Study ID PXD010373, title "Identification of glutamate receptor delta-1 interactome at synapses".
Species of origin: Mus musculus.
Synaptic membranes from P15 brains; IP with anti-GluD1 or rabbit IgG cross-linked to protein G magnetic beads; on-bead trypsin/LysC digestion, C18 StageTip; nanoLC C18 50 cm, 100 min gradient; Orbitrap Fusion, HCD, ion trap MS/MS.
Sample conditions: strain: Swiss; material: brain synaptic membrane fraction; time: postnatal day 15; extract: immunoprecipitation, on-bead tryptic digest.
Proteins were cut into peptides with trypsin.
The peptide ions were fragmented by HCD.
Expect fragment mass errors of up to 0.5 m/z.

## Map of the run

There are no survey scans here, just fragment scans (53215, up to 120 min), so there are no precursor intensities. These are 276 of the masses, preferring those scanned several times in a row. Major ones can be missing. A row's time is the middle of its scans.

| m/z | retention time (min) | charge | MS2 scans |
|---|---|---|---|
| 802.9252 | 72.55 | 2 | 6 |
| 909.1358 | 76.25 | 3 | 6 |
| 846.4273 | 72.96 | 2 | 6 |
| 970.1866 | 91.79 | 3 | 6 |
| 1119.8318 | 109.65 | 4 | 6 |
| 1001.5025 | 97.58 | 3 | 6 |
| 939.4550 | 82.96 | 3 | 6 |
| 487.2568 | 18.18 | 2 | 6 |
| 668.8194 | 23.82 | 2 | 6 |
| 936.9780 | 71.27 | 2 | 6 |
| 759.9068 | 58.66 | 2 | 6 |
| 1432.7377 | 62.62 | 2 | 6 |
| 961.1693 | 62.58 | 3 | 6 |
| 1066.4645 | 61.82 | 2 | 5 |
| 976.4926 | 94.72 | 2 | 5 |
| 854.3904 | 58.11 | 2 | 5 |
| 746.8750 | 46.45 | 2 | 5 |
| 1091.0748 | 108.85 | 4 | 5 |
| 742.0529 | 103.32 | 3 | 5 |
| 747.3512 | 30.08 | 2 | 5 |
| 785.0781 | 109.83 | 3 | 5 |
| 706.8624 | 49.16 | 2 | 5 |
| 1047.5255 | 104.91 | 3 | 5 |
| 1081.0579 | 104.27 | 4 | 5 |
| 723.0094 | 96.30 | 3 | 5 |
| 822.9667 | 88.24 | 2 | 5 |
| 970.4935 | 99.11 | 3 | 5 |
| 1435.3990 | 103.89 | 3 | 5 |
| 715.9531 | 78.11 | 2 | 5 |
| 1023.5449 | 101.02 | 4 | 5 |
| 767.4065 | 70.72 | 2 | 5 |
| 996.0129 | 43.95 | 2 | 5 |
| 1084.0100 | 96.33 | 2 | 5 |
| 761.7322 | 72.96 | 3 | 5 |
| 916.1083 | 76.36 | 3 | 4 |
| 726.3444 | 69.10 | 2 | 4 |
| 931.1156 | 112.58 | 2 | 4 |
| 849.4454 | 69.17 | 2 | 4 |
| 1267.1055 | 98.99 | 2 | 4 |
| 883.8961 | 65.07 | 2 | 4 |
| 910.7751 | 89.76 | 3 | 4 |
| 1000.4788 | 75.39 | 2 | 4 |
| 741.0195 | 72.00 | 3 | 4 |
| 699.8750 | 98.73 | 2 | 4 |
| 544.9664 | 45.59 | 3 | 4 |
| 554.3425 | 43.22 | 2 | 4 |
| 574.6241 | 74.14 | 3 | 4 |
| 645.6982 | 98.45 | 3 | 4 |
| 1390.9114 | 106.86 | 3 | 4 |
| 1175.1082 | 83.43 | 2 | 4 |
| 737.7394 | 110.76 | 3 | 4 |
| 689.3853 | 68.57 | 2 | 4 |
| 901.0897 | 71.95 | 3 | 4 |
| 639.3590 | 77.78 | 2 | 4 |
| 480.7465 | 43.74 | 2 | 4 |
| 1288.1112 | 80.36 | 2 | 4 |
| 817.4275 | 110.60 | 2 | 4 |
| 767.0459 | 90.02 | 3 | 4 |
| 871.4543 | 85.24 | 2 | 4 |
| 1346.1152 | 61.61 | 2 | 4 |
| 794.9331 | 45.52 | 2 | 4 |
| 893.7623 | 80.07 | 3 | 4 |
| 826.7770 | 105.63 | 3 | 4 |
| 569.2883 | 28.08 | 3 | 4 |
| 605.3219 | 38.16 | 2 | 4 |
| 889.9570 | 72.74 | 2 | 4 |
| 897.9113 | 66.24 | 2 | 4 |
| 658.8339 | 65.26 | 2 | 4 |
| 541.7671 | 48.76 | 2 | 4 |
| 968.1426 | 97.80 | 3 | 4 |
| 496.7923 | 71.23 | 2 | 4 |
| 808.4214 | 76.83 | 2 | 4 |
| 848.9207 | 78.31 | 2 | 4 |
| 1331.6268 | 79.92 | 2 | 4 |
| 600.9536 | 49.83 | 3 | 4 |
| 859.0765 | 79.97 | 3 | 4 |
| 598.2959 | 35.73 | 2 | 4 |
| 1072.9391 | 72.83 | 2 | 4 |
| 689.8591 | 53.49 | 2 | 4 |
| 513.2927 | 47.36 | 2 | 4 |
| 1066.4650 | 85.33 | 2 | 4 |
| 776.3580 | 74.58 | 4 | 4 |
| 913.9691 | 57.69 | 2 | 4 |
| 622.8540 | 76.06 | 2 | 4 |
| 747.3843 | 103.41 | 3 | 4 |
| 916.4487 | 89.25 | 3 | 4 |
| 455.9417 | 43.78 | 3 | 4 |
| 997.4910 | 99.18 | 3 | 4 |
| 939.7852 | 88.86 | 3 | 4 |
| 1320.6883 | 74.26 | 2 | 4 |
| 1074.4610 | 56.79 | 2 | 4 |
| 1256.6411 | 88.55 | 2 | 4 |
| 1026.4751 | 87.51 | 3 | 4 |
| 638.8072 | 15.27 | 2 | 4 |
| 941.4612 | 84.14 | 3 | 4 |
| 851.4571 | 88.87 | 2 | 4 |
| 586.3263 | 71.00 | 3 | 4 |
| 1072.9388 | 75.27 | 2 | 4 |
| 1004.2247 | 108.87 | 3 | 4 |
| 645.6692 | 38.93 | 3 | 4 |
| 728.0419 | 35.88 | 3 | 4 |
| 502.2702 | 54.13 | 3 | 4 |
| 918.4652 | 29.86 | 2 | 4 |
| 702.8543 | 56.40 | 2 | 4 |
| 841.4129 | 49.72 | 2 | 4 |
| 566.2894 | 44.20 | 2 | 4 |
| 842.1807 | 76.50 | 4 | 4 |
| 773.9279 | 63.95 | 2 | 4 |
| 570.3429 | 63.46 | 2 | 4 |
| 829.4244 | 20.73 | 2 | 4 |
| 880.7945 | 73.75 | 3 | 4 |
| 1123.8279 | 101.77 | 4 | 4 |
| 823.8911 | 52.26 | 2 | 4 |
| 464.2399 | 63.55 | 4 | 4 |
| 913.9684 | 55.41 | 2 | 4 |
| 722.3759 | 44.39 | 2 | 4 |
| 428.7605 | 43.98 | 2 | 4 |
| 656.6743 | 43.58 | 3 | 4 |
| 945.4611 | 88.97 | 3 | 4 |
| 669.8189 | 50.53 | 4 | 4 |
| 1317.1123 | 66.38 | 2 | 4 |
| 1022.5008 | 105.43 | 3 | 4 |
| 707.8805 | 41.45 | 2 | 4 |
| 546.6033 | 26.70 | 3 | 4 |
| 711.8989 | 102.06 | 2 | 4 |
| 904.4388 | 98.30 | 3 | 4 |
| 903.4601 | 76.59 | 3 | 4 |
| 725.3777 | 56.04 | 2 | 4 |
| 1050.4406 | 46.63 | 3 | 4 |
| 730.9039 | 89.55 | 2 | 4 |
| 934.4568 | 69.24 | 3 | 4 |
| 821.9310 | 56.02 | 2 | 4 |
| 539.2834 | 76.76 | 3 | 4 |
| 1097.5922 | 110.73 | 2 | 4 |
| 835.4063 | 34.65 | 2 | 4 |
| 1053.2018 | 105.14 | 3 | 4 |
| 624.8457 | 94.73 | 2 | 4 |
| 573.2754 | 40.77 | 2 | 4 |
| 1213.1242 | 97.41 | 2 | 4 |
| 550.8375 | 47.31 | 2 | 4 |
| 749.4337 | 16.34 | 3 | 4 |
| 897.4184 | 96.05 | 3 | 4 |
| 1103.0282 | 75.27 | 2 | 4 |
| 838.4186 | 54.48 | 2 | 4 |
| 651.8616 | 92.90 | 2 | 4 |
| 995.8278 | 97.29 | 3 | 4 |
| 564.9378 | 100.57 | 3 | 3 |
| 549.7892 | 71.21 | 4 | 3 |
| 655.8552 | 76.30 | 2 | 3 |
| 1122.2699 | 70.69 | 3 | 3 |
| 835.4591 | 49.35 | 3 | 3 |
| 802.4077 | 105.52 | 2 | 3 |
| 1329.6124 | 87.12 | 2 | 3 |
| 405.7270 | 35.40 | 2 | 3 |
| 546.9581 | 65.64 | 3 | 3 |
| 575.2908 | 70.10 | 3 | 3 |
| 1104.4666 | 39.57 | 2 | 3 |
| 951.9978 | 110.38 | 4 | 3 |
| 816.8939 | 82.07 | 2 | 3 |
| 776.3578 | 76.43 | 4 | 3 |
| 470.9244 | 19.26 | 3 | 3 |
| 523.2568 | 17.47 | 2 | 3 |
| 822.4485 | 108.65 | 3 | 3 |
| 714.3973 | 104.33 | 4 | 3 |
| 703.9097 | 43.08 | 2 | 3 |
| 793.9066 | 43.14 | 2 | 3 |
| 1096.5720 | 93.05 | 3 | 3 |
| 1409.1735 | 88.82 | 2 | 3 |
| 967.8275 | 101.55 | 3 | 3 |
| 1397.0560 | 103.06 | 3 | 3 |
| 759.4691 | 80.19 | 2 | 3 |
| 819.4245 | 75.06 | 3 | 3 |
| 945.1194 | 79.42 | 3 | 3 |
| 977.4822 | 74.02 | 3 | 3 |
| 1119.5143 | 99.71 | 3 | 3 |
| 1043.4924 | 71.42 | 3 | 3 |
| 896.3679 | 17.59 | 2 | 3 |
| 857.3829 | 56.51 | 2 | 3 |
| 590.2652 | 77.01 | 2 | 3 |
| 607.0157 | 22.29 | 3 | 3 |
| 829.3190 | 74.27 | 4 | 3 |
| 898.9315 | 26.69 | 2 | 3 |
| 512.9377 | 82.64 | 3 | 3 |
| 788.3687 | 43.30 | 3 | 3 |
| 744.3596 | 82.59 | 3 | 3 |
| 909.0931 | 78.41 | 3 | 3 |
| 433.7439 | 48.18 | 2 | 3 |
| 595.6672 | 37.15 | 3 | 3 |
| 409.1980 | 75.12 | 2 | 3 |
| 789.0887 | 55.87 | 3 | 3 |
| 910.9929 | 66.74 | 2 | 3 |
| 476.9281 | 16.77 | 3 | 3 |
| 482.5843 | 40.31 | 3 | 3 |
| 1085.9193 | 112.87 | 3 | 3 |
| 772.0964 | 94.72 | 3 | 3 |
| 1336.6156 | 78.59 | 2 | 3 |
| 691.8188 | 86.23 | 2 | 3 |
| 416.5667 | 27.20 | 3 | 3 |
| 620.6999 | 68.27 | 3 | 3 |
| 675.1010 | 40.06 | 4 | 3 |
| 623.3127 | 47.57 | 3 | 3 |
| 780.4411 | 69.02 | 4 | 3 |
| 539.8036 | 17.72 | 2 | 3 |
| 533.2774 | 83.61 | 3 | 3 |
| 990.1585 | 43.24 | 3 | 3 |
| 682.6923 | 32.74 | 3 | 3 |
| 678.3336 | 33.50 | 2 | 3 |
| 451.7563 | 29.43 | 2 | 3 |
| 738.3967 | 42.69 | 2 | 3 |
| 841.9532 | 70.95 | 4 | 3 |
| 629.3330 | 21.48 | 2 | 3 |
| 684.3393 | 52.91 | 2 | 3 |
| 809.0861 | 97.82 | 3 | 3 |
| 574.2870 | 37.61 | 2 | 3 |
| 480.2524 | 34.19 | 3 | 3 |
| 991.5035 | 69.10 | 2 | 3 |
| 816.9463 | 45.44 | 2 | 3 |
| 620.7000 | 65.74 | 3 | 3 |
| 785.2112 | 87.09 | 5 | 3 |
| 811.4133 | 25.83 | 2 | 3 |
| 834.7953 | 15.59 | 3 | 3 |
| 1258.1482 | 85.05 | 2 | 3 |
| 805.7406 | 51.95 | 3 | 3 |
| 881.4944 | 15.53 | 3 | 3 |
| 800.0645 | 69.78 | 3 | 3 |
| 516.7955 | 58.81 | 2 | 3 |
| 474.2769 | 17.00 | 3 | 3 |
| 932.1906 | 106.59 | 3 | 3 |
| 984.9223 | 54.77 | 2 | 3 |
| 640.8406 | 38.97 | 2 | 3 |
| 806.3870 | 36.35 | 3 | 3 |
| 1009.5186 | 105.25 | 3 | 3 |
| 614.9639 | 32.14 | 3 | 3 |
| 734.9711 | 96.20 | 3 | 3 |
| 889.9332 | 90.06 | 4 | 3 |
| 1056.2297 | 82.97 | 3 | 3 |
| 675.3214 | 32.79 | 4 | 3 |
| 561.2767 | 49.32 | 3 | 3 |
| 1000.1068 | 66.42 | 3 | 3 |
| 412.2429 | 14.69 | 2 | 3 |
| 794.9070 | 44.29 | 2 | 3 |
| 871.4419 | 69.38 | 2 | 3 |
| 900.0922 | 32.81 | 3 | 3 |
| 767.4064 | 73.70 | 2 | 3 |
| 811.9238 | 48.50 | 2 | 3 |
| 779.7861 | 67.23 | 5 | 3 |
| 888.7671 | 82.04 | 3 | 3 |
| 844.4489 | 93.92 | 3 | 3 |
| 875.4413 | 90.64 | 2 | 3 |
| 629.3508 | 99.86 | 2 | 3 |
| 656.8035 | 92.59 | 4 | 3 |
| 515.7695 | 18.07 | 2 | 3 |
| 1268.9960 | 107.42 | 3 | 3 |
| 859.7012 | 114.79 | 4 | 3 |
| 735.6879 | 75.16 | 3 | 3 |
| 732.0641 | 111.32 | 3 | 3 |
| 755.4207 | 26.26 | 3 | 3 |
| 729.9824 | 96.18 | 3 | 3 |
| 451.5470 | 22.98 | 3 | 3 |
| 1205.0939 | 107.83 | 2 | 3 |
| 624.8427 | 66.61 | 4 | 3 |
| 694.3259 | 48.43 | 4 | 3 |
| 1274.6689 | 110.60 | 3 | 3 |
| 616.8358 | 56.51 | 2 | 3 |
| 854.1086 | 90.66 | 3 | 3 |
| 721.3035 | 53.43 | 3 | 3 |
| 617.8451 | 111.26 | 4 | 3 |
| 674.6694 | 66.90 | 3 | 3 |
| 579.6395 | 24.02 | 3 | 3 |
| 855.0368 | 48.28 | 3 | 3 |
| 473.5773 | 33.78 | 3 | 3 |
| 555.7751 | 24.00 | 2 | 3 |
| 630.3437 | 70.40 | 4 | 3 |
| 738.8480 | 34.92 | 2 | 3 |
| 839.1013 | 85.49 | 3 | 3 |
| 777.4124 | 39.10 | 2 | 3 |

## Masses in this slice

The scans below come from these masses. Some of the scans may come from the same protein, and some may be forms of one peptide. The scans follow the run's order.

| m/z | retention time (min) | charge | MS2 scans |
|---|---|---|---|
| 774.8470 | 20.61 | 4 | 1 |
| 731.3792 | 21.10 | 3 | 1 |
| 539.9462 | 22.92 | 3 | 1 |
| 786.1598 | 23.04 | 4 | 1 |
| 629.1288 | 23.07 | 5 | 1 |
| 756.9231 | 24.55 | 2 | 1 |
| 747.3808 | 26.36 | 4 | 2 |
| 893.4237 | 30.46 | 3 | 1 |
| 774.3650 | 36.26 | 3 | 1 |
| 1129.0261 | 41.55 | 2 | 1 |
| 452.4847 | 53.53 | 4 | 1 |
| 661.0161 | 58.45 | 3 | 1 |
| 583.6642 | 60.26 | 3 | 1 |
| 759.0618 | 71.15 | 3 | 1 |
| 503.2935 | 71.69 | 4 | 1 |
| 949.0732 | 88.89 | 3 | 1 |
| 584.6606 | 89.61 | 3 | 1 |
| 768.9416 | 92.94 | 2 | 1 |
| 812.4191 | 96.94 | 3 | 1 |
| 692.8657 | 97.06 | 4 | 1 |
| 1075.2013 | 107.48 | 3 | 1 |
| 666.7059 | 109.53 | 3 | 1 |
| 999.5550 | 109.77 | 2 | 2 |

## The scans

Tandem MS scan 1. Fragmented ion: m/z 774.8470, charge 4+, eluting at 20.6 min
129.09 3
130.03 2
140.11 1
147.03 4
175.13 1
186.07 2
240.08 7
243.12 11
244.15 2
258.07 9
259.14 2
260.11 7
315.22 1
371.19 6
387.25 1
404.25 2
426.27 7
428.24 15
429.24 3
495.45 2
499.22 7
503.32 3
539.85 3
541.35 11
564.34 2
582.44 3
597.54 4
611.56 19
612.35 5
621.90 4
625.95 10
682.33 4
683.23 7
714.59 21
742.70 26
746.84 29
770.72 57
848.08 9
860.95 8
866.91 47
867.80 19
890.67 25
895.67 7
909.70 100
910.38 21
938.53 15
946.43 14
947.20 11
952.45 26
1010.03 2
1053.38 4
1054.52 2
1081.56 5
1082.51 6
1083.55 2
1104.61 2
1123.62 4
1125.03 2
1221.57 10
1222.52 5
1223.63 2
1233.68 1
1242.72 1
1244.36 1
Fragment ions: y1 +K = 147.03, y3 +QE = 404.25, y4 +V = 503.32, y7++ +GYK = 426.27, y9 +SD = 1053.38, y11 +PA = 1221.57, y11++ = 611.56, y17++ = 895.67, y20++ +GGD = 1010.03, y25+++ = 848.08, y27+++ +AG = 890.67, y28+++ +G = 909.70, y29+++ +Q = 952.45, b2 +[Acetyl]-AE = 243.12, b3 +Q = 371.19, b4 +G = 428.24, b5 +A = 499.22, b11++ = 539.85, b20++ = 938.53, b20+++ = 625.95, b24++ = 1123.62, y1-H2O = 129.09, y2-H2O = 258.07, y26-H2O+++ = 860.95, y16++ or y26+++ = 866.91, parent-H2O++++ = 770.72, b4 isotope = 429.24, y9 isotope = 1054.52, y11 isotope = 1222.52
Top candidate: [Acetyl]-AEQGAGGDGHRGGDGATHSDPASDGYKVQEK (confidence 0.99)
Protein: Ensconsin (Map7, O88735)

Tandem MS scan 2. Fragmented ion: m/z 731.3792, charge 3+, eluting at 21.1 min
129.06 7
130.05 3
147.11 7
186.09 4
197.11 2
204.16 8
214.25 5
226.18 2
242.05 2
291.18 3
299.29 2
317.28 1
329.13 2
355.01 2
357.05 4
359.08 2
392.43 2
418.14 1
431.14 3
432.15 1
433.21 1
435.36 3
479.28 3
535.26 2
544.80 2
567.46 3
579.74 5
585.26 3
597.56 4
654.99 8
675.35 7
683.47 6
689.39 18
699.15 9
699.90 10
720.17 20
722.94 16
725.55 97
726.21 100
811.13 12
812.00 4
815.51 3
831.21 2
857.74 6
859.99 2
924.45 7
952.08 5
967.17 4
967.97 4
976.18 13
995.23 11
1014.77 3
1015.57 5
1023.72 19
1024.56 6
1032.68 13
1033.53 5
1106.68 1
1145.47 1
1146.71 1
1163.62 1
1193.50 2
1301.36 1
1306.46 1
Fragment ions: y1 +K = 147.11, y2 +G = 204.16, y3 +S = 291.18, y5 +ST = 479.28, y7 +PV = 675.35, y12 = 1193.50, y12++ = 597.56, y16++ = 811.13, y19++ +QSD = 976.18, y20++ +L = 1032.68, b2 +QL = 242.05, b16++ = 857.74, b19++ +STS = 995.23, y1-H2O = 129.06, y2-H2O = 186.09, y11-H2O++ = 544.80, b11-H2O++ = 585.26, a2 = 214.25, b20++ or y20-H2O++ = 1023.72, parent-H2O+++ = 725.55
Top candidate: QLQSDRGTISTSSRPVSTSGK (confidence 0.98)
Protein: E3 ubiquitin-protein ligase MYCBP2 (Mycbp2, Q7TPH6)

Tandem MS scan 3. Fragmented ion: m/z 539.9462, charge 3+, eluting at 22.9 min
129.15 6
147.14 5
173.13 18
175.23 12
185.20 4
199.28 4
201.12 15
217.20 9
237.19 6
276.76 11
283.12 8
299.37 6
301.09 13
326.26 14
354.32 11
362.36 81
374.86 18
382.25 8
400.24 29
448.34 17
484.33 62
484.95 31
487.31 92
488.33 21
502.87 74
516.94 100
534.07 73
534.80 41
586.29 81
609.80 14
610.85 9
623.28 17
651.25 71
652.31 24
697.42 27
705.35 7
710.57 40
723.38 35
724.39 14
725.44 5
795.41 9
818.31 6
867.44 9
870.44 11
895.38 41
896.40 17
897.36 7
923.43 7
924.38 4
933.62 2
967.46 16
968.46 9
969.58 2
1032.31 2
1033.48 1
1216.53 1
Fragment ions: y1 +R = 175.23, y4 +PGA = 400.24, y5 +S = 487.31, y6 +V = 586.29, y7 +H = 723.38, y7++ = 362.36, y8 +F = 870.44, y9 +P = 967.46, y9++ = 484.33, b4++ = 276.76, b5 +V = 651.25, b5++ = 326.26, b6++ +P = 374.86, b7 +F = 895.38, b7++ = 448.34, b7+++ = 299.37, b8++ +H = 516.94, b10++ +VS = 609.80, y4-H2O = 382.25, y7-H2O = 705.35, a5 = 623.28, a7 = 867.44, y5 isotope = 488.33, b5 isotope = 652.31, y7 isotope = 724.39, b7 isotope = 896.40, y9 isotope = 968.46
Top candidate: EREHVPFHVSPGAR (confidence 0.99)
Protein: Ensconsin (Map7, O88735)

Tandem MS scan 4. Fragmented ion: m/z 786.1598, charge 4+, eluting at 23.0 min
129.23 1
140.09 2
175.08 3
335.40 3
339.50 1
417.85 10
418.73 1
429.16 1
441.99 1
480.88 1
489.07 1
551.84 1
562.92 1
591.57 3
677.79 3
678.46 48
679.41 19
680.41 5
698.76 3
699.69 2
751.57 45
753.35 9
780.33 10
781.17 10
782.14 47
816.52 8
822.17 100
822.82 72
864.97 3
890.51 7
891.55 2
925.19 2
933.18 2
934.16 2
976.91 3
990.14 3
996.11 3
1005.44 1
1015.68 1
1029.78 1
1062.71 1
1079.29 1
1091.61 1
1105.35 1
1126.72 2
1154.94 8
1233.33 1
Fragment ions: y1 +R = 175.08, y6 = 678.46, y8 +PD = 890.51, y29+++ = 996.11, b6++ = 335.40, b17++ = 864.97, b19++ +HS = 976.91, b22+++ +GNK = 751.57, b24+++ +PD = 822.17, y22-H2O+++ = 753.35, y6 isotope = 679.41, y8 isotope = 891.55
Top candidate: RTAPSRPTSTVSGQTSNHSGNKPDPPPVLR (confidence 0.90)
Protein: Ensconsin (Map7, O88735)

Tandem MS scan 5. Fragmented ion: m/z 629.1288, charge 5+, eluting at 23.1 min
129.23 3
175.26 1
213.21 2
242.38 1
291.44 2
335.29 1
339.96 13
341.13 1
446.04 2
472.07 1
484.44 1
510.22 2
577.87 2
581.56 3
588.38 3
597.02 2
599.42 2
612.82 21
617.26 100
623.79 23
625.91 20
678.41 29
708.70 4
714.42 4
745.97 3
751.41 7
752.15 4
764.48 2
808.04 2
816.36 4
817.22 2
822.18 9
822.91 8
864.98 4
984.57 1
The same neutral mass as scan 4, at another charge and at about the same time. Shared peaks include scan 4's b17++, b24+++ and y6.
Fragment ions: y5 = 581.56, y5++ = 291.44, y6 +P = 678.41, y6++ = 339.96, b17++ = 864.98, b24+++ = 822.18, a1 = 129.23, parent-H2O^5 = 625.91
Top candidate: RTAPSRPTSTVSGQTSNHSGNKPDPPPVLR (confidence 0.90)
Protein: Ensconsin (Map7, O88735)

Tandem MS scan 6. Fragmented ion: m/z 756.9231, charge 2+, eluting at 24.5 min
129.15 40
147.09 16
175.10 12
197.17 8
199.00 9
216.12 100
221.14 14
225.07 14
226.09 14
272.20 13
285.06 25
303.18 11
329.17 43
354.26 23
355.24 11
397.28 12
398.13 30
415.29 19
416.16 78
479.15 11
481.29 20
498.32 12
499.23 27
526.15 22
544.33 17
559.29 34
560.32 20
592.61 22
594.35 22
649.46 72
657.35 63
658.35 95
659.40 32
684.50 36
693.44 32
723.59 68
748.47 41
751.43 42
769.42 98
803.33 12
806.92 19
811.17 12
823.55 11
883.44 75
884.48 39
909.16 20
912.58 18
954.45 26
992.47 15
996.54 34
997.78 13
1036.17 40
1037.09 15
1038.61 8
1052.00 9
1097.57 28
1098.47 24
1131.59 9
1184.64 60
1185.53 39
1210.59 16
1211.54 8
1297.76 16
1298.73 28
Fragment ions: y1 +K = 147.09, y5 = 544.33, y8 +PAG = 769.42, y9 +N = 883.44, y10 +I = 996.54, y12 +ST = 1184.64, y13 +L = 1297.76, y13++ = 649.46, b2 +SQ = 216.12, b3 +L = 329.17, b9 = 912.58, y1-H2O = 129.15, b2-NH3 = 199.00, b4-H2O = 398.13, b5-H2O = 499.23, b4 or y4 = 416.16, y11 or b11 = 1097.57, y9 isotope = 884.48, y12 isotope = 1185.53
Top candidate: SQLSTINPAGKPTAK (confidence 0.99)
Protein: Band 4.1-like protein 4A (Epb41l4a, P52963)

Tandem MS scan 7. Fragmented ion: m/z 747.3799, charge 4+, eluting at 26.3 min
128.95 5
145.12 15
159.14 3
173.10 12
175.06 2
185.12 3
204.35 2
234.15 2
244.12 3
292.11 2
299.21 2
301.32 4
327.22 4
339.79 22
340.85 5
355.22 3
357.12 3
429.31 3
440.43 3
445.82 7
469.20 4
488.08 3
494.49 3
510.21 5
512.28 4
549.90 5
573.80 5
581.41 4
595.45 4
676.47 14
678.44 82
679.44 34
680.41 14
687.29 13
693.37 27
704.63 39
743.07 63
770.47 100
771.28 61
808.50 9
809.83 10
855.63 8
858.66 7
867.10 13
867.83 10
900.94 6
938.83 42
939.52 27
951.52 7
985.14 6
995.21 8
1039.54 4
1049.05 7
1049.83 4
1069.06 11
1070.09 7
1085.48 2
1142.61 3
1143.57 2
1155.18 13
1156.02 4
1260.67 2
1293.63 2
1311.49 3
Compared with scan 5, this peptide measures about 155.12 Da lighter. Recurring here: scan 5's y5, y6 and y6++. Shifted by that mass, divided by the ion's charge: scan 5's b24+++ to 770.47 (b23+++ here).
Fragment ions: y1 +R = 175.06, y5 = 581.41, y6 +P = 678.44, y6++ = 339.79, y8++ +PD = 445.82, y15++ = 808.50, y18++ +GQT = 951.52, y19++ +S = 995.21, y27+++ = 938.83, b2 +TA = 173.10, b4 +PS = 357.12, b11 = 1085.48, b12 +G = 1142.61, b17++ = 855.63, b20++ +SGN[Deamidated] = 985.14, b21++ +K = 1049.05, b23++ +PD = 1155.18, b23+++ = 770.47, b26+++ +PPP = 867.83, y12-NH3 = 1260.67, b7-H2O = 693.37, a2 = 145.12, parent-H2O++++ = 743.07, y6 isotope = 679.44, b12 isotope = 1143.57
Top candidate: TAPSRPTSTVSGQTSNHSGN[Deamidated]KPDPPPVLR (confidence 0.50); or TAPSRPTSTVSGQTSN[Deamidated]HSGNKPDPPPVLR (confidence 0.35); or TAPSRPTSTVSGQ[Deamidated]TSNHSGNKPDPPPVLR (confidence 0.05)
Protein: Ensconsin (Map7, O88735)

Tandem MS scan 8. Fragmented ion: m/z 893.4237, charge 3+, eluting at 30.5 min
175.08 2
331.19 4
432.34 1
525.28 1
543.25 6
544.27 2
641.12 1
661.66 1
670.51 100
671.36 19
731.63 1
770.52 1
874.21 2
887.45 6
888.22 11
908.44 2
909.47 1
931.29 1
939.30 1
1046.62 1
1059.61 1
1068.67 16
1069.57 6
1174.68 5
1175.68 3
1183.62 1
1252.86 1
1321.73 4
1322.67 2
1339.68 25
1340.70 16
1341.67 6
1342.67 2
Fragment ions: y1 +R = 175.08, y2 +R = 331.19, y4 +PD = 543.25, b7 = 874.21, b20++ = 1068.67, b22++ +PD = 1174.68, parent-H2O+++ = 887.45
Top candidate: SNRWSWGSPLHGSSSIHSGDPDRR (confidence 0.90)
Protein: Ensconsin (Map7, O88735)

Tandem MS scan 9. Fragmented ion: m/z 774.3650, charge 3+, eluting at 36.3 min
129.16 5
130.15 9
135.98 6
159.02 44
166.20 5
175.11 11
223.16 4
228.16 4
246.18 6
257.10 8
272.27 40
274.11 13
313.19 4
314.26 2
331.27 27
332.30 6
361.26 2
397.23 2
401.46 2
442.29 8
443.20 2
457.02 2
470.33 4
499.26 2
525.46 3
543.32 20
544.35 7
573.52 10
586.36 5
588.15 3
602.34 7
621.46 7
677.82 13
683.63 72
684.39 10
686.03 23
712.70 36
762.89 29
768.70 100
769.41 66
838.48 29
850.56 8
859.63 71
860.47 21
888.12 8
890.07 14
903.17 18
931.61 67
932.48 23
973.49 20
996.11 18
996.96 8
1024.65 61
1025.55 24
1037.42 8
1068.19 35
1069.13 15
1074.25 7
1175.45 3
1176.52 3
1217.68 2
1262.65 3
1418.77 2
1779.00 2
Against scan 8, the neutral mass is about 357.18 Da lighter. Recurring here: that scan's y1, y2 and y4. Moved by the same mass, divided by the ion's charge: that scan's b20++ to 890.07 (b17++ here), b22++ to 996.11 (b19++ here).
Fragment ions: y1 +R = 175.11, y2 +R = 331.27, y2++ = 166.20, y4 +PD = 543.32, y4++ = 272.27, y8++ = 470.33, y13++ = 686.03, y16++ +PLH = 859.63, y16+++ = 573.52, y17++ +S = 903.17, y17+++ = 602.34, y18++ +G = 931.61, y18+++ = 621.46, y19++ +W = 1024.65, y19+++ = 683.63, y20++ +S = 1068.19, y20+++ = 712.70, b2 +WS = 274.11, b17 = 1779.00, b17++ = 890.07, b19++ +PD = 996.11, b20++ +R = 1074.25, y2-H2O = 313.19, y4-H2O = 525.46, y16-H2O++ = 850.56, b3-H2O = 442.29, b4-H2O = 499.26, b5-H2O = 586.36, a2 = 246.18, parent-H2O+++ = 768.70, imm(W) = 159.02, b3-H2O isotope = 443.20, y4 isotope = 544.35
Top candidate: WSWGSPLHGSSSIHSGDPDRR (confidence 0.99)
Protein: Ensconsin (Map7, O88735)

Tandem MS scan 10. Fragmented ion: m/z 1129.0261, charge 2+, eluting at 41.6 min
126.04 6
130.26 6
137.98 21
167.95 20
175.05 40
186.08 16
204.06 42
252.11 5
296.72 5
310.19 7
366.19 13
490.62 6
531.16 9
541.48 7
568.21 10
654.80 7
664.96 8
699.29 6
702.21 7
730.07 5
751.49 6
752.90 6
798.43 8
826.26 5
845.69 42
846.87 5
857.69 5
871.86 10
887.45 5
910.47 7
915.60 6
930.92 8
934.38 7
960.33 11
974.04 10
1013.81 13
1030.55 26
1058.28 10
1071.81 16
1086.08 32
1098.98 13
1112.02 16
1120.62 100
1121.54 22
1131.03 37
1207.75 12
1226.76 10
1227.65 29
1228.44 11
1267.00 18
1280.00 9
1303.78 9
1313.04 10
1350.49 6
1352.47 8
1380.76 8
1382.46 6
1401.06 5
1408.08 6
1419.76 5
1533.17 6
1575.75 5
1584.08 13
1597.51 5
Fragment ions: y1 +R = 175.05, y4 +QID = 531.16, y8 = 1030.55, y12++ = 751.49, y14++ +MG = 845.69, b5 = 568.21, b6 +M = 699.29, b11 = 1227.65, b12++ +T = 664.96, b2-NH3 = 252.11
Top candidate: HMALDMGNEIDTQNRQIDR (confidence 0.90)
Protein: Synaptosomal-associated protein 25 (Snap25, P60879)

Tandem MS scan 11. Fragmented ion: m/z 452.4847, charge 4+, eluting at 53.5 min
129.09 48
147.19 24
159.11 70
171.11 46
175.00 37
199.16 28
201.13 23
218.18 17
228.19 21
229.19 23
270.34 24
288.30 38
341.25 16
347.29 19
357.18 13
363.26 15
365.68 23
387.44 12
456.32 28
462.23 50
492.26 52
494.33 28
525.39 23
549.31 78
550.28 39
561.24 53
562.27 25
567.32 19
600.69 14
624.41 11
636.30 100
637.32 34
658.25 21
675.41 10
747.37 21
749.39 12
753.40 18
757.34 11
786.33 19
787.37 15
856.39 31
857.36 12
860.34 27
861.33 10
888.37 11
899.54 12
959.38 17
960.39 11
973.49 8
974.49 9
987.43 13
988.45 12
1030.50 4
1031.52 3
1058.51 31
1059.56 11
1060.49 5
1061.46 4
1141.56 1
Fragment ions: y1 +R = 175.00, y2 +I = 288.30, y3++ +F = 218.18, y4 +G = 492.26, y5 +G = 549.31, y6 +S = 636.30, y7 +I = 749.39, y13++ = 747.37, b2 +VV = 199.16, b7 = 856.39, b8 +M = 987.43, b8++ = 494.33, b9 +A = 1058.51, b12++ +ISG = 658.25, a2 = 171.11, a9 = 1030.50, y6 isotope = 637.32, b7 isotope = 857.36, b9 isotope = 1059.56
Top candidate: VVDEREQMAISGGFIR (confidence 0.99)
Protein: Synaptosomal-associated protein 25 (Snap25, P60879)

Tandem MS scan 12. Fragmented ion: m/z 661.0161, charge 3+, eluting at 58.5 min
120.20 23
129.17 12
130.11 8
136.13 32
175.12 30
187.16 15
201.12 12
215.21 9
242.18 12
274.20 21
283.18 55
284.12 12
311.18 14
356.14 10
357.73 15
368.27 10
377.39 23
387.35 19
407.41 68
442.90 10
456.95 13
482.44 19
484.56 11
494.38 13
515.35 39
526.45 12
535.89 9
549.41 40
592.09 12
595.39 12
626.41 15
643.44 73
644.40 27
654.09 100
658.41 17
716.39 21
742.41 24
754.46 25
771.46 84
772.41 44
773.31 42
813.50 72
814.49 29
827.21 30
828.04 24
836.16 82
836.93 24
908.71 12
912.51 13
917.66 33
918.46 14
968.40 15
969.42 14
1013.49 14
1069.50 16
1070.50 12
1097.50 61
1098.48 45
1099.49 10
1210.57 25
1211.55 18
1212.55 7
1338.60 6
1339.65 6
Fragment ions: y1 +R = 175.12, y2 +V = 274.20, y3 +I = 387.35, y4 +Q = 515.35, y5 +Q = 643.44, y6 +Q = 771.46, y7++ +I = 442.90, y8 +E = 1013.49, y13++ = 836.16, y14++ +Y = 917.66, b2 +FY = 311.18, b4 +QR = 595.39, b5 +F = 742.41, b7 +PE = 968.40, b8 +E = 1097.50, b8++ = 549.41, b9 +I = 1210.57, b10 +Q = 1338.60, y5-NH3 = 626.41, y6-NH3 = 754.46, y14-H2O++ = 908.71, a2 = 283.18, imm(Y) = 136.13, y5 isotope = 644.40, y6 isotope = 772.41, b8 isotope = 1098.48, b9 isotope = 1211.55, b10 isotope = 1339.65
Top candidate: FYQRFPEEIQQQIVR (confidence 0.99)
Protein: AP-3 complex subunit sigma-2 (Ap3s2, Q8BSZ2)

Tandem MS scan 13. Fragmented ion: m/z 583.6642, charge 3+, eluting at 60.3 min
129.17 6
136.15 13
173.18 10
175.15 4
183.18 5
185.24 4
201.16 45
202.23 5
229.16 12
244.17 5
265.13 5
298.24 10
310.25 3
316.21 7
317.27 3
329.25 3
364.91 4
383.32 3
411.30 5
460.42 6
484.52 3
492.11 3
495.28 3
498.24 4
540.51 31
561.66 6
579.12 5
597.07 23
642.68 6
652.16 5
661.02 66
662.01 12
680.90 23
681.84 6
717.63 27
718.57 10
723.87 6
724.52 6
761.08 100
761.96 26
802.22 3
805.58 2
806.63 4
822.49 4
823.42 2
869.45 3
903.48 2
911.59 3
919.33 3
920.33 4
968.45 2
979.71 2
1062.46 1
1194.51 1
Fragment ions: y1 +R = 175.15, y4++ +NVV = 244.17, y8++ = 492.11, y9++ +P = 540.51, y10++ +L = 597.07, y11++ +Q = 661.02, y12++ +I = 717.63, y13++ +S = 761.08, b2 +DL = 229.16, b3 +S = 316.21, b3-H2O = 298.24, b4-H2O = 411.30, a2 = 201.16
Top candidate: DLSIQLPRPNQNVVR (confidence 0.99)
Protein: Band 4.1-like protein 4A (Epb41l4a, P52963)

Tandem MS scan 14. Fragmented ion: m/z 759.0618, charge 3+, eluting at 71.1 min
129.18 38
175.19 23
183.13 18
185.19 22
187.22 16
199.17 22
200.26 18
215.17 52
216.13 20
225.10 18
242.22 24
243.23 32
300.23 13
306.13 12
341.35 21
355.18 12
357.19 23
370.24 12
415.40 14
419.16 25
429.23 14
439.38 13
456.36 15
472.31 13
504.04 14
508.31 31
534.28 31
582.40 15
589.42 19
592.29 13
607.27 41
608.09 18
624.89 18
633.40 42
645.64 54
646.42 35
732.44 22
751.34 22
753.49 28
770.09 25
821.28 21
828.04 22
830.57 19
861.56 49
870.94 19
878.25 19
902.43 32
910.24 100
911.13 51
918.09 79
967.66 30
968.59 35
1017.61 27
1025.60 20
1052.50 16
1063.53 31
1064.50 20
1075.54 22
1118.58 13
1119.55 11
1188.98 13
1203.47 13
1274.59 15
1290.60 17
Fragment ions: y4 = 508.31, y10++ = 624.89, y15++ = 861.56, y16++ +P = 910.24, y16+++ = 607.27, y17++ +D = 967.66, y17+++ = 645.64, b2 +EL = 243.23, b15++ = 828.04, y1-H2O = 129.18, y6-H2O = 732.44, b2-H2O = 225.10, a2 = 215.17, a4 = 429.23
Top candidate: ELVDPSGLSEEQLKEIPYTK (confidence 0.99)
Protein: Band 4.1-like protein 4A (Epb41l4a, P52963)

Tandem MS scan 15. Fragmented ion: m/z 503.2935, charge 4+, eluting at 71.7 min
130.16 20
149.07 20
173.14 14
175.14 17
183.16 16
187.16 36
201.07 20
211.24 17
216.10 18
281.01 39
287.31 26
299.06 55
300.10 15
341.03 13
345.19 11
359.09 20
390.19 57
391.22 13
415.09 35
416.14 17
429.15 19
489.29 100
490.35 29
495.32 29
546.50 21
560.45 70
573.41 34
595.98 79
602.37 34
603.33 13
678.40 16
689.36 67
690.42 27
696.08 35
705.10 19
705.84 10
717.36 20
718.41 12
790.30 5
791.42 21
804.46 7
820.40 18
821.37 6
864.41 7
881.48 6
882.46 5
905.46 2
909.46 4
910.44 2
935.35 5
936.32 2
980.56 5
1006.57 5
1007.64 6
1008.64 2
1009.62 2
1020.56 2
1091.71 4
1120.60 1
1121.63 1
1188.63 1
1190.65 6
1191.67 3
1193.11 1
Fragment ions: y1 +R = 175.14, y3 +QS = 390.19, y4 +V = 489.29, y5 +L = 602.37, y6 +S = 689.36, y6++ = 345.19, y7 +M = 820.40, b4 = 495.32, b7 +PLV = 804.46, b9 +SD = 1006.57, b11 +LA = 1190.65, b11++ = 595.98, b13++ +MS = 705.10, b13-H2O++ = 696.08, b17-H2O++ = 909.46, a10 = 1091.71, y10++ or b10++ = 560.45, y3 isotope = 391.22, y4 isotope = 490.35, y5 isotope = 603.33, y6 isotope = 690.42, y7 isotope = 821.37, b11 isotope = 1191.67
Top candidate: RKPIPLVSDLAMSLVQSR (confidence 0.99)
Protein: Protein unc-13 homolog A (Unc13a, Q4KUS2)

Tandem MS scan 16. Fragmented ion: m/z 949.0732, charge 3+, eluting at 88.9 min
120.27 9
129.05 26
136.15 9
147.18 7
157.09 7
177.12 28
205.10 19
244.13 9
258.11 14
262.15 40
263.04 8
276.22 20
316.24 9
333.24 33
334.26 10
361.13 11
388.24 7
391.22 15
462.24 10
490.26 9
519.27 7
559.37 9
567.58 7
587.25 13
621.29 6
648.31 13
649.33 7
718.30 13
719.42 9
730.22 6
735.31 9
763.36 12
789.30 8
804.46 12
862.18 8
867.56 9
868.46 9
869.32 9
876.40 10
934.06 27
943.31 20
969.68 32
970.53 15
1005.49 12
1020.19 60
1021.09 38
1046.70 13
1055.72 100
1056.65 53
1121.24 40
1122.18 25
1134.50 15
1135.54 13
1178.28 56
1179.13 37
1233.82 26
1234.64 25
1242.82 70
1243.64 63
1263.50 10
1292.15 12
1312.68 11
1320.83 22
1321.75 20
Fragment ions: y1 +K = 147.18, y2 +E = 276.22, y3 +D = 391.22, y4 +K = 519.27, y5 +E = 648.31, y6 +D = 763.36, y7 +L = 876.40, y8 +E = 1005.49, y9 +E = 1134.50, y10 +E = 1263.50, y14++ = 868.46, y15++ +M = 934.06, y16++ +A = 969.68, y17++ +T = 1020.19, y18++ +A = 1055.72, y19++ +M = 1121.24, y20++ +N = 1178.28, y21++ +E = 1242.82, y22++ +V = 1292.15, y23++ +G = 1320.83, b2 +GF = 205.10, b3 +G = 262.15, b4 +V = 361.13, b5 +E = 490.26, b7 +NM = 735.31, y1-H2O = 129.05, y2-H2O = 258.11, y18-H2O++ = 1046.70, b3-H2O = 244.13, b6-NH3 = 587.25, b7-NH3 = 718.30, b8-NH3 = 789.30, a2 = 177.12, a4 = 333.24, a5 = 462.24, imm(F) = 120.27, y5 isotope = 649.33, y9 isotope = 1135.54
Top candidate: GFGVENMATAMDEDLEEELDEKDEK via the M+1 peak (confidence 0.85)
Protein: E3 ubiquitin-protein ligase MYCBP2 (Mycbp2, Q7TPH6)

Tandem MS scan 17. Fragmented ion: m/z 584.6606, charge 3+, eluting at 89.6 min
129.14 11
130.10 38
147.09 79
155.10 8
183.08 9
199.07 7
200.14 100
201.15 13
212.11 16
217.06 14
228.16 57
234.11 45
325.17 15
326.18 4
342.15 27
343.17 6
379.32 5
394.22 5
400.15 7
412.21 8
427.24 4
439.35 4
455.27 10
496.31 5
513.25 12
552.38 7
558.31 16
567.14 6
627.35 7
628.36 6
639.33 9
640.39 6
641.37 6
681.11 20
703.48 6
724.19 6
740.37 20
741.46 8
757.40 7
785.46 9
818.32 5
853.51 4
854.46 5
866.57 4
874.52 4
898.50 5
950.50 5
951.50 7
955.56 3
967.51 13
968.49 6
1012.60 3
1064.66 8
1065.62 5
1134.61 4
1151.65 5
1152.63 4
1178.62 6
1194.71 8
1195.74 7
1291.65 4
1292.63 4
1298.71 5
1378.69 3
Fragment ions: y1 +Q = 147.09, y2 +S = 234.11, y5 +PNL = 558.31, y7 +KV = 785.46, y8 +I = 898.50, y9 +N = 1012.60, b2 +NI = 228.16, b3 +N = 342.15, b4 +I = 455.27, b6 +GD = 627.35, b7 +L = 740.37, b8 +N = 854.46, b9 +I = 967.51, b11 +KV = 1194.71, b12 +P = 1291.65, b13++ +N = 703.48, y1-H2O = 129.14, y1-NH3 = 130.10, y2-NH3 = 217.06, y6-H2O = 639.33, b3-NH3 = 325.17, b9-NH3 = 950.50, a2 = 200.14, a4 = 427.24, b7 isotope = 741.46, b9 isotope = 968.49, b12 isotope = 1292.63
Top candidate: NINIGDLNIKVPNLSQ (confidence 0.99)
Protein: AP-3 complex subunit sigma-2 (Ap3s2, Q8BSZ2)

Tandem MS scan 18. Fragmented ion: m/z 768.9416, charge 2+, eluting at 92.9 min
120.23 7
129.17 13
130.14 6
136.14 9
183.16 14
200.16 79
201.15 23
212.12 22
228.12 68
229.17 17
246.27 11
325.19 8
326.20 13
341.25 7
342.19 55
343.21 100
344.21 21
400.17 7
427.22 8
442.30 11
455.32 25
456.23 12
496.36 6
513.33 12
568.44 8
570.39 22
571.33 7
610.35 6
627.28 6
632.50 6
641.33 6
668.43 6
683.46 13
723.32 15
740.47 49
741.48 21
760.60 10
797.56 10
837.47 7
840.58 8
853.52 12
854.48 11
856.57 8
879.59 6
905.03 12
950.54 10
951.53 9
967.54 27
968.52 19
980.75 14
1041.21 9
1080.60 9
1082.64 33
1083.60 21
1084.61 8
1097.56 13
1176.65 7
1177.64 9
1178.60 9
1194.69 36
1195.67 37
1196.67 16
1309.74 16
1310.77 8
Relative to scan 17, this peptide measures about 215.09 Da lighter. The peaks in common include that scan's b2, b3, b4, b6, b7, b8, b9 and b11. Shifted by that mass: scan 17's y5 to 343.21 (y3 here), y7 to 570.39 (y5 here), y8 to 683.46 (y6 here), y9 to 797.56 (y7 here).
Fragment ions: y2 +NL = 246.27, y3 +P = 343.21, y4 +V = 442.30, y5 +K = 570.39, y6 +I = 683.46, y7 +N = 797.56, y9++ +DL = 513.33, y10 +G = 1082.64, y11 +I = 1195.67, y12 +N = 1309.74, b2 +NI = 228.12, b3 +N = 342.19, b4 +I = 455.32, b6 +GD = 627.28, b7 +L = 740.47, b8 +N = 854.48, b9 +I = 967.54, b11 +KV = 1194.69, y3-NH3 = 326.20, b6-NH3 = 610.35, b7-NH3 = 723.32, b8-NH3 = 837.47, b9-NH3 = 950.54, b11-H2O = 1176.65, b11-NH3 = 1177.64, a2 = 200.16, a4 = 427.22, b3-NH3 or y3-H2O = 325.19, y5 isotope = 571.33, b7 isotope = 741.48, b9 isotope = 968.52, y10 isotope = 1083.60, y11 isotope = 1196.67, y12 isotope = 1310.77
Top candidate: NINIGDLNIKVPNL (confidence 0.99)
Protein: AP-3 complex subunit sigma-2 (Ap3s2, Q8BSZ2)

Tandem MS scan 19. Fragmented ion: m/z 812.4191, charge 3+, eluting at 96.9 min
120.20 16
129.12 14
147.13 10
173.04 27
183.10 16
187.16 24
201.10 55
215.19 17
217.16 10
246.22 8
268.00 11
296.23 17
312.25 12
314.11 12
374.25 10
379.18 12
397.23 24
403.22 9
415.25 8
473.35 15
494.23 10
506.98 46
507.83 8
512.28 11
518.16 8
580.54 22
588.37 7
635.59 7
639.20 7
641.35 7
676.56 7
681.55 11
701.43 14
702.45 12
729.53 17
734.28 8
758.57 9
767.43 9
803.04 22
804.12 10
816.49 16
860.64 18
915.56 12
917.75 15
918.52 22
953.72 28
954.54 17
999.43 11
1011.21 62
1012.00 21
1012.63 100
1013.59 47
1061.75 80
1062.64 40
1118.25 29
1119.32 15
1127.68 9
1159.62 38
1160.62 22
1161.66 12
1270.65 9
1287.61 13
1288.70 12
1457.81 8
Fragment ions: y1 +K = 147.13, y2 +V = 246.22, y3 +K = 374.25, y4 +V = 473.35, y5 +D = 588.37, y6 +L = 701.43, y7 +D = 816.49, y8 +V = 915.56, y9 +P = 1012.63, y9++ = 506.98, y10 +F = 1159.62, y10++ = 580.54, y11 +Q = 1287.61, y13 +GL = 1457.81, y13++ = 729.53, y14++ +F = 803.04, y15++ +D = 860.64, y17++ +AD = 953.72, y18++ +D = 1011.21, y19++ +T = 1061.75, y20++ +L = 1118.25, b2 +EA = 201.10, b3 +L = 314.11, b4 +T = 415.25, b12++ = 639.20, y1-H2O = 129.12, y11-H2O++ = 635.59, b2-H2O = 183.10, b3-H2O = 296.23, b4-H2O = 397.23, b5-H2O = 512.28, a2 = 173.04, imm(F) = 120.20, y9 isotope = 1013.59, y10 isotope = 1160.62, y11 isotope = 1288.70
Top candidate: EALTDADDFGLQFPVDLDVKVK (confidence 0.99)
Protein: Phospholipid scramblase 3 (Plscr3, Q9JIZ9)

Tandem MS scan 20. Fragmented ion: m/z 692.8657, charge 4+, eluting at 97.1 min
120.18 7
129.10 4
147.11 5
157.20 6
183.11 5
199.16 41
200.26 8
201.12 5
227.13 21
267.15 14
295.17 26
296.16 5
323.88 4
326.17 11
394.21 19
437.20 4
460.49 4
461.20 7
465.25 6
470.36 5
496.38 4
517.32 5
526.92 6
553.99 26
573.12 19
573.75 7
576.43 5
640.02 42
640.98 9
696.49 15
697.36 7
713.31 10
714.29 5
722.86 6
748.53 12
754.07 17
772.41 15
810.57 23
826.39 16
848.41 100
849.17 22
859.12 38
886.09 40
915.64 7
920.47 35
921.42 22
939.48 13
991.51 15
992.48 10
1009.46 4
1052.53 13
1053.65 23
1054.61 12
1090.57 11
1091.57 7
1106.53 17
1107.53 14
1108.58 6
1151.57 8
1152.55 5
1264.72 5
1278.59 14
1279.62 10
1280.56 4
Fragment ions: y1 +K = 147.11, y10 = 1278.59, y10++ = 640.02, y11++ +I = 696.49, y12++ +D = 754.07, y14+++ +PL = 573.12, y15++ +L = 915.64, y17++ +FE = 1053.65, y18+++ +H = 748.53, y19+++ +A = 772.41, y21+++ +LD = 848.41, y22+++ +L = 886.09, b2 +IL = 227.13, b8 = 939.48, b8++ = 470.36, y1-H2O = 129.10, b4-H2O = 437.20, a2 = 199.16, b15++ or y14++ = 859.12, y8 or b9 = 1052.53, imm(F) = 120.18, y10 isotope = 1279.62
Top candidate: ILLDAHFELPLDIPEEEARYWAK (confidence 0.99)
Protein: Protein unc-13 homolog A (Unc13a, Q4KUS2)

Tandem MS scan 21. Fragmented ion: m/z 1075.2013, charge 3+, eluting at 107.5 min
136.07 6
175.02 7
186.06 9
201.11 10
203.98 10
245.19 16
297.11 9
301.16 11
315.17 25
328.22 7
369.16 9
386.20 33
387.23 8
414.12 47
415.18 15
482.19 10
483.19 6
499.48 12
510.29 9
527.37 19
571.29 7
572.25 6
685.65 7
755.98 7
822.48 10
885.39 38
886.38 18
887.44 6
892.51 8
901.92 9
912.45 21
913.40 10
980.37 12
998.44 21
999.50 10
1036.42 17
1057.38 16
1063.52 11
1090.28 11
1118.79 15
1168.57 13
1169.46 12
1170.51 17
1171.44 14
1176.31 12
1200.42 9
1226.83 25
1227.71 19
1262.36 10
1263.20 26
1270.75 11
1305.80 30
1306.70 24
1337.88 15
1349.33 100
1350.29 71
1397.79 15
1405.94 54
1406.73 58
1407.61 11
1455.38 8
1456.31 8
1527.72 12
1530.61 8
Fragment ions: y1 +R = 175.02, y7 = 885.39, y8 +L = 998.44, y10 +GL = 1168.57, y13 +MLD = 1527.72, y19++ = 1118.79, y20++ +D = 1176.31, y21++ +T = 1226.83, y23++ +SA = 1305.80, y24++ +S = 1349.33, y25++ +I = 1405.94, y26++ +V = 1455.38, b2 +LS = 201.11, b3 +N = 315.17, b4 +V = 414.12, b5 +I = 527.37, b20++ = 1057.38, b22++ +LL = 1170.51, y8-H2O = 980.37, b3-H2O = 297.11, b5-NH3 = 510.29, a4 = 386.20, b24++ or y22++ = 1262.36, imm(Y) = 136.07, b4 isotope = 415.18, y7 isotope = 886.38, y8 isotope = 999.50, y10 isotope = 1169.46
Top candidate: LSNVISSATDTEEVHIMLDGLLPSDTYFR (confidence 0.99)
Protein: Calcium-independent phospholipase A2-gamma (Pnpla8, Q8K1N1)

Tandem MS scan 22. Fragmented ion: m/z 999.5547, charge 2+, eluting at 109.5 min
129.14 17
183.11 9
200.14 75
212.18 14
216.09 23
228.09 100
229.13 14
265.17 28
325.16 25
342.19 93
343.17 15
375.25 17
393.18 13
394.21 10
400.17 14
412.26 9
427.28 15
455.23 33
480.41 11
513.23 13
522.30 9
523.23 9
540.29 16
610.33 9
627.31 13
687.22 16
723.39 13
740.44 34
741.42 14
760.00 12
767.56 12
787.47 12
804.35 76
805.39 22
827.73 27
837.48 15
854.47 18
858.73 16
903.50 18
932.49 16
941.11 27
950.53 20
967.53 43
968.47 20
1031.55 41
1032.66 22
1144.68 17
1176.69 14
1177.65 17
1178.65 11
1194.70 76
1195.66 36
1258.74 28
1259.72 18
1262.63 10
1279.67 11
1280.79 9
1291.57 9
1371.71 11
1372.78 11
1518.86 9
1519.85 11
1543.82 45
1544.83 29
Relative to scan 17, the neutral mass is about 246.13 Da heavier. The peaks in common include scan 17's b2, b3, b4, b6, b7, b8, b9 and b11. Shifted by that mass: that scan's y1 to 393.18 (y3 here), y5 to 804.35 (y7 here), y7 to 1031.55 (y9 here), y8 to 1144.68 (y10 here), y9 to 1258.74 (y11 here).
Fragment ions: y2 +FV = 265.17, y3 +Q = 393.18, y7 = 804.35, y8 +V = 903.50, y9 +K = 1031.55, y10 +I = 1144.68, y11 +N = 1258.74, y12 +L = 1371.71, y14 +GD = 1543.82, b2 +NI = 228.09, b3 +N = 342.19, b4 +I = 455.23, b6 +GD = 627.31, b7 +L = 740.44, b8 +N = 854.47, b9 +I = 967.53, b11 +KV = 1194.70, b14 +PNL = 1518.86, b14++ = 760.00, b17++ +SQF = 941.11, y3-H2O = 375.25, y7-NH3 = 787.47, b3-NH3 = 325.16, b6-NH3 = 610.33, b7-NH3 = 723.39, b8-NH3 = 837.48, b9-NH3 = 950.53, b11-H2O = 1176.69, b11-NH3 = 1177.65, a2 = 200.14, a4 = 427.28, b7 isotope = 741.42, y7 isotope = 805.39, b9 isotope = 968.47, y9 isotope = 1032.66, b11-NH3 isotope = 1178.65, b11 isotope = 1195.66, y11 isotope = 1259.72, y12 isotope = 1372.78, b14 isotope = 1519.85, y14 isotope = 1544.83
Top candidate: NINIGDLNIKVPNLSQFV (confidence 0.99)
Protein: AP-3 complex subunit sigma-2 (Ap3s2, Q8BSZ2)

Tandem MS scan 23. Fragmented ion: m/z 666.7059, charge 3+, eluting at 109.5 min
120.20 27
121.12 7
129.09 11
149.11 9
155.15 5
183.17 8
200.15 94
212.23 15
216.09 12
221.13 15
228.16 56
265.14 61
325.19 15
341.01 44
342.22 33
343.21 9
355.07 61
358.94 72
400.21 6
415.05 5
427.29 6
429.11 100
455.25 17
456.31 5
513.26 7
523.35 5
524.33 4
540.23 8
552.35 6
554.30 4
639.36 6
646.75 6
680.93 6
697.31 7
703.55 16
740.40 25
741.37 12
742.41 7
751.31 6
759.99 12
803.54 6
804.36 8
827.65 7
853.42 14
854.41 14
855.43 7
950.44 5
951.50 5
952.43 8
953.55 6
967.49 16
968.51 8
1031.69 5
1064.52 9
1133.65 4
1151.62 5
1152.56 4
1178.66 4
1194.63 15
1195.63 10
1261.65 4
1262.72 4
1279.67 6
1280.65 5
The same neutral mass as scan 22, in a different charge state and at about the same time. Shared peaks include scan 22's b7, b8, b9, b11, b14++, y2, y7 and y9.
Fragment ions: y2 +FV = 265.14, y7 = 804.36, y9 +KV = 1031.69, b2 +NI = 228.16, b4 +NI = 455.25, b7 +GDL = 740.40, b8 +N = 854.41, b9 +I = 967.49, b11 +KV = 1194.63, b13++ +PN = 703.55, b14++ +L = 759.99, b15++ +S = 803.54, b3-NH3 = 325.19, b9-NH3 = 950.44, a2 = 200.15, a4 = 427.29, imm(F) = 120.20, b4 isotope = 456.31, b7 isotope = 741.37, b8 isotope = 855.43, b9 isotope = 968.51, b11 isotope = 1195.63
Top candidate: NINIGDLNIKVPNLSQFV (confidence 0.99)
Protein: AP-3 complex subunit sigma-2 (Ap3s2, Q8BSZ2)

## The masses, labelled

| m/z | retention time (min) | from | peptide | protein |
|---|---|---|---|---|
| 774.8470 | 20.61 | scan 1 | [Acetyl]-AEQGAGGDGHRGGDGATHSDPASDGYKVQEK | Map7 |
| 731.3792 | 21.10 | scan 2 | QLQSDRGTISTSSRPVSTSGK | Mycbp2 |
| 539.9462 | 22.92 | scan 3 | EREHVPFHVSPGAR | Map7 |
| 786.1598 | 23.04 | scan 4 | RTAPSRPTSTVSGQTSNHSGNKPDPPPVLR | Map7 |
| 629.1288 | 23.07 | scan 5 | RTAPSRPTSTVSGQTSNHSGNKPDPPPVLR | Map7 |
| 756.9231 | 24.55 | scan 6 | SQLSTINPAGKPTAK | Epb41l4a |
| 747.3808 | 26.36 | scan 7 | TAPSRPTSTVSGQTSNHSGN[Deamidated]KPDPPPVLR (site uncertain) | Map7 |
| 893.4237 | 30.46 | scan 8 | SNRWSWGSPLHGSSSIHSGDPDRR | Map7 |
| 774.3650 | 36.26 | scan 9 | WSWGSPLHGSSSIHSGDPDRR | Map7 |
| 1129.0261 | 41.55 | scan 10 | HMALDMGNEIDTQNRQIDR | Snap25 |
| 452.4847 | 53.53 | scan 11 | VVDEREQMAISGGFIR | Snap25 |
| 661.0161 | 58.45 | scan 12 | FYQRFPEEIQQQIVR | Ap3s2 |
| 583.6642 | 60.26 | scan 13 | DLSIQLPRPNQNVVR | Epb41l4a |
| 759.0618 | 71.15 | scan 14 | ELVDPSGLSEEQLKEIPYTK | Epb41l4a |
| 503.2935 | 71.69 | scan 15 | RKPIPLVSDLAMSLVQSR | Unc13a |
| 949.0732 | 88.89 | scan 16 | GFGVENMATAMDEDLEEELDEKDEK via the M+1 peak | Mycbp2 |
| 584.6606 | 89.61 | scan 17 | NINIGDLNIKVPNLSQ | Ap3s2 |
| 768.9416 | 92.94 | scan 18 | NINIGDLNIKVPNL | Ap3s2 |
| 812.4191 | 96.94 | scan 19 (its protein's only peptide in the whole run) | EALTDADDFGLQFPVDLDVKVK | Plscr3 (rests on one peptide) |
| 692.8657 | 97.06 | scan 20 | ILLDAHFELPLDIPEEEARYWAK | Unc13a |
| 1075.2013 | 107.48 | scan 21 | LSNVISSATDTEEVHIMLDGLLPSDTYFR | Pnpla8 |
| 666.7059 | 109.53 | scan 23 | NINIGDLNIKVPNLSQFV | Ap3s2 |
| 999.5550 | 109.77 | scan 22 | NINIGDLNIKVPNLSQFV | Ap3s2 |

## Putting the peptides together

- Scans 1, 3, 4, 5, 7, 8 and 9: 6 peptides of Ensconsin (Map7, O88735). These scans cover residues 2-62, 157-180 and 299-312 of its 730 residues.
- Scans 2 and 16: 2 peptides of E3 ubiquitin-protein ligase MYCBP2 (Mycbp2, Q7TPH6). These scans cover residues 726-750 and 2783-2803 of its 4749 residues.
- Scans 6, 13 and 14: 3 peptides of Band 4.1-like protein 4A (Epb41l4a, P52963). These scans cover residues 332-346, 559-578 and 658-672 of its 686 residues.
- Scans 10 and 11: 2 peptides of Synaptosomal-associated protein 25 (Snap25, P60879). These scans cover residues 120-135 and 162-180 of its 206 residues.
- Scans 12, 17, 18, 22 and 23: 4 peptides of AP-3 complex subunit sigma-2 (Ap3s2, Q8BSZ2). These scans cover residues 19-33 and 176-193 of its 193 residues.
- Scans 15 and 20: 2 peptides of Protein unc-13 homolog A (Unc13a, Q4KUS2). These scans cover residues 121-143 and 506-523 of its 1712 residues.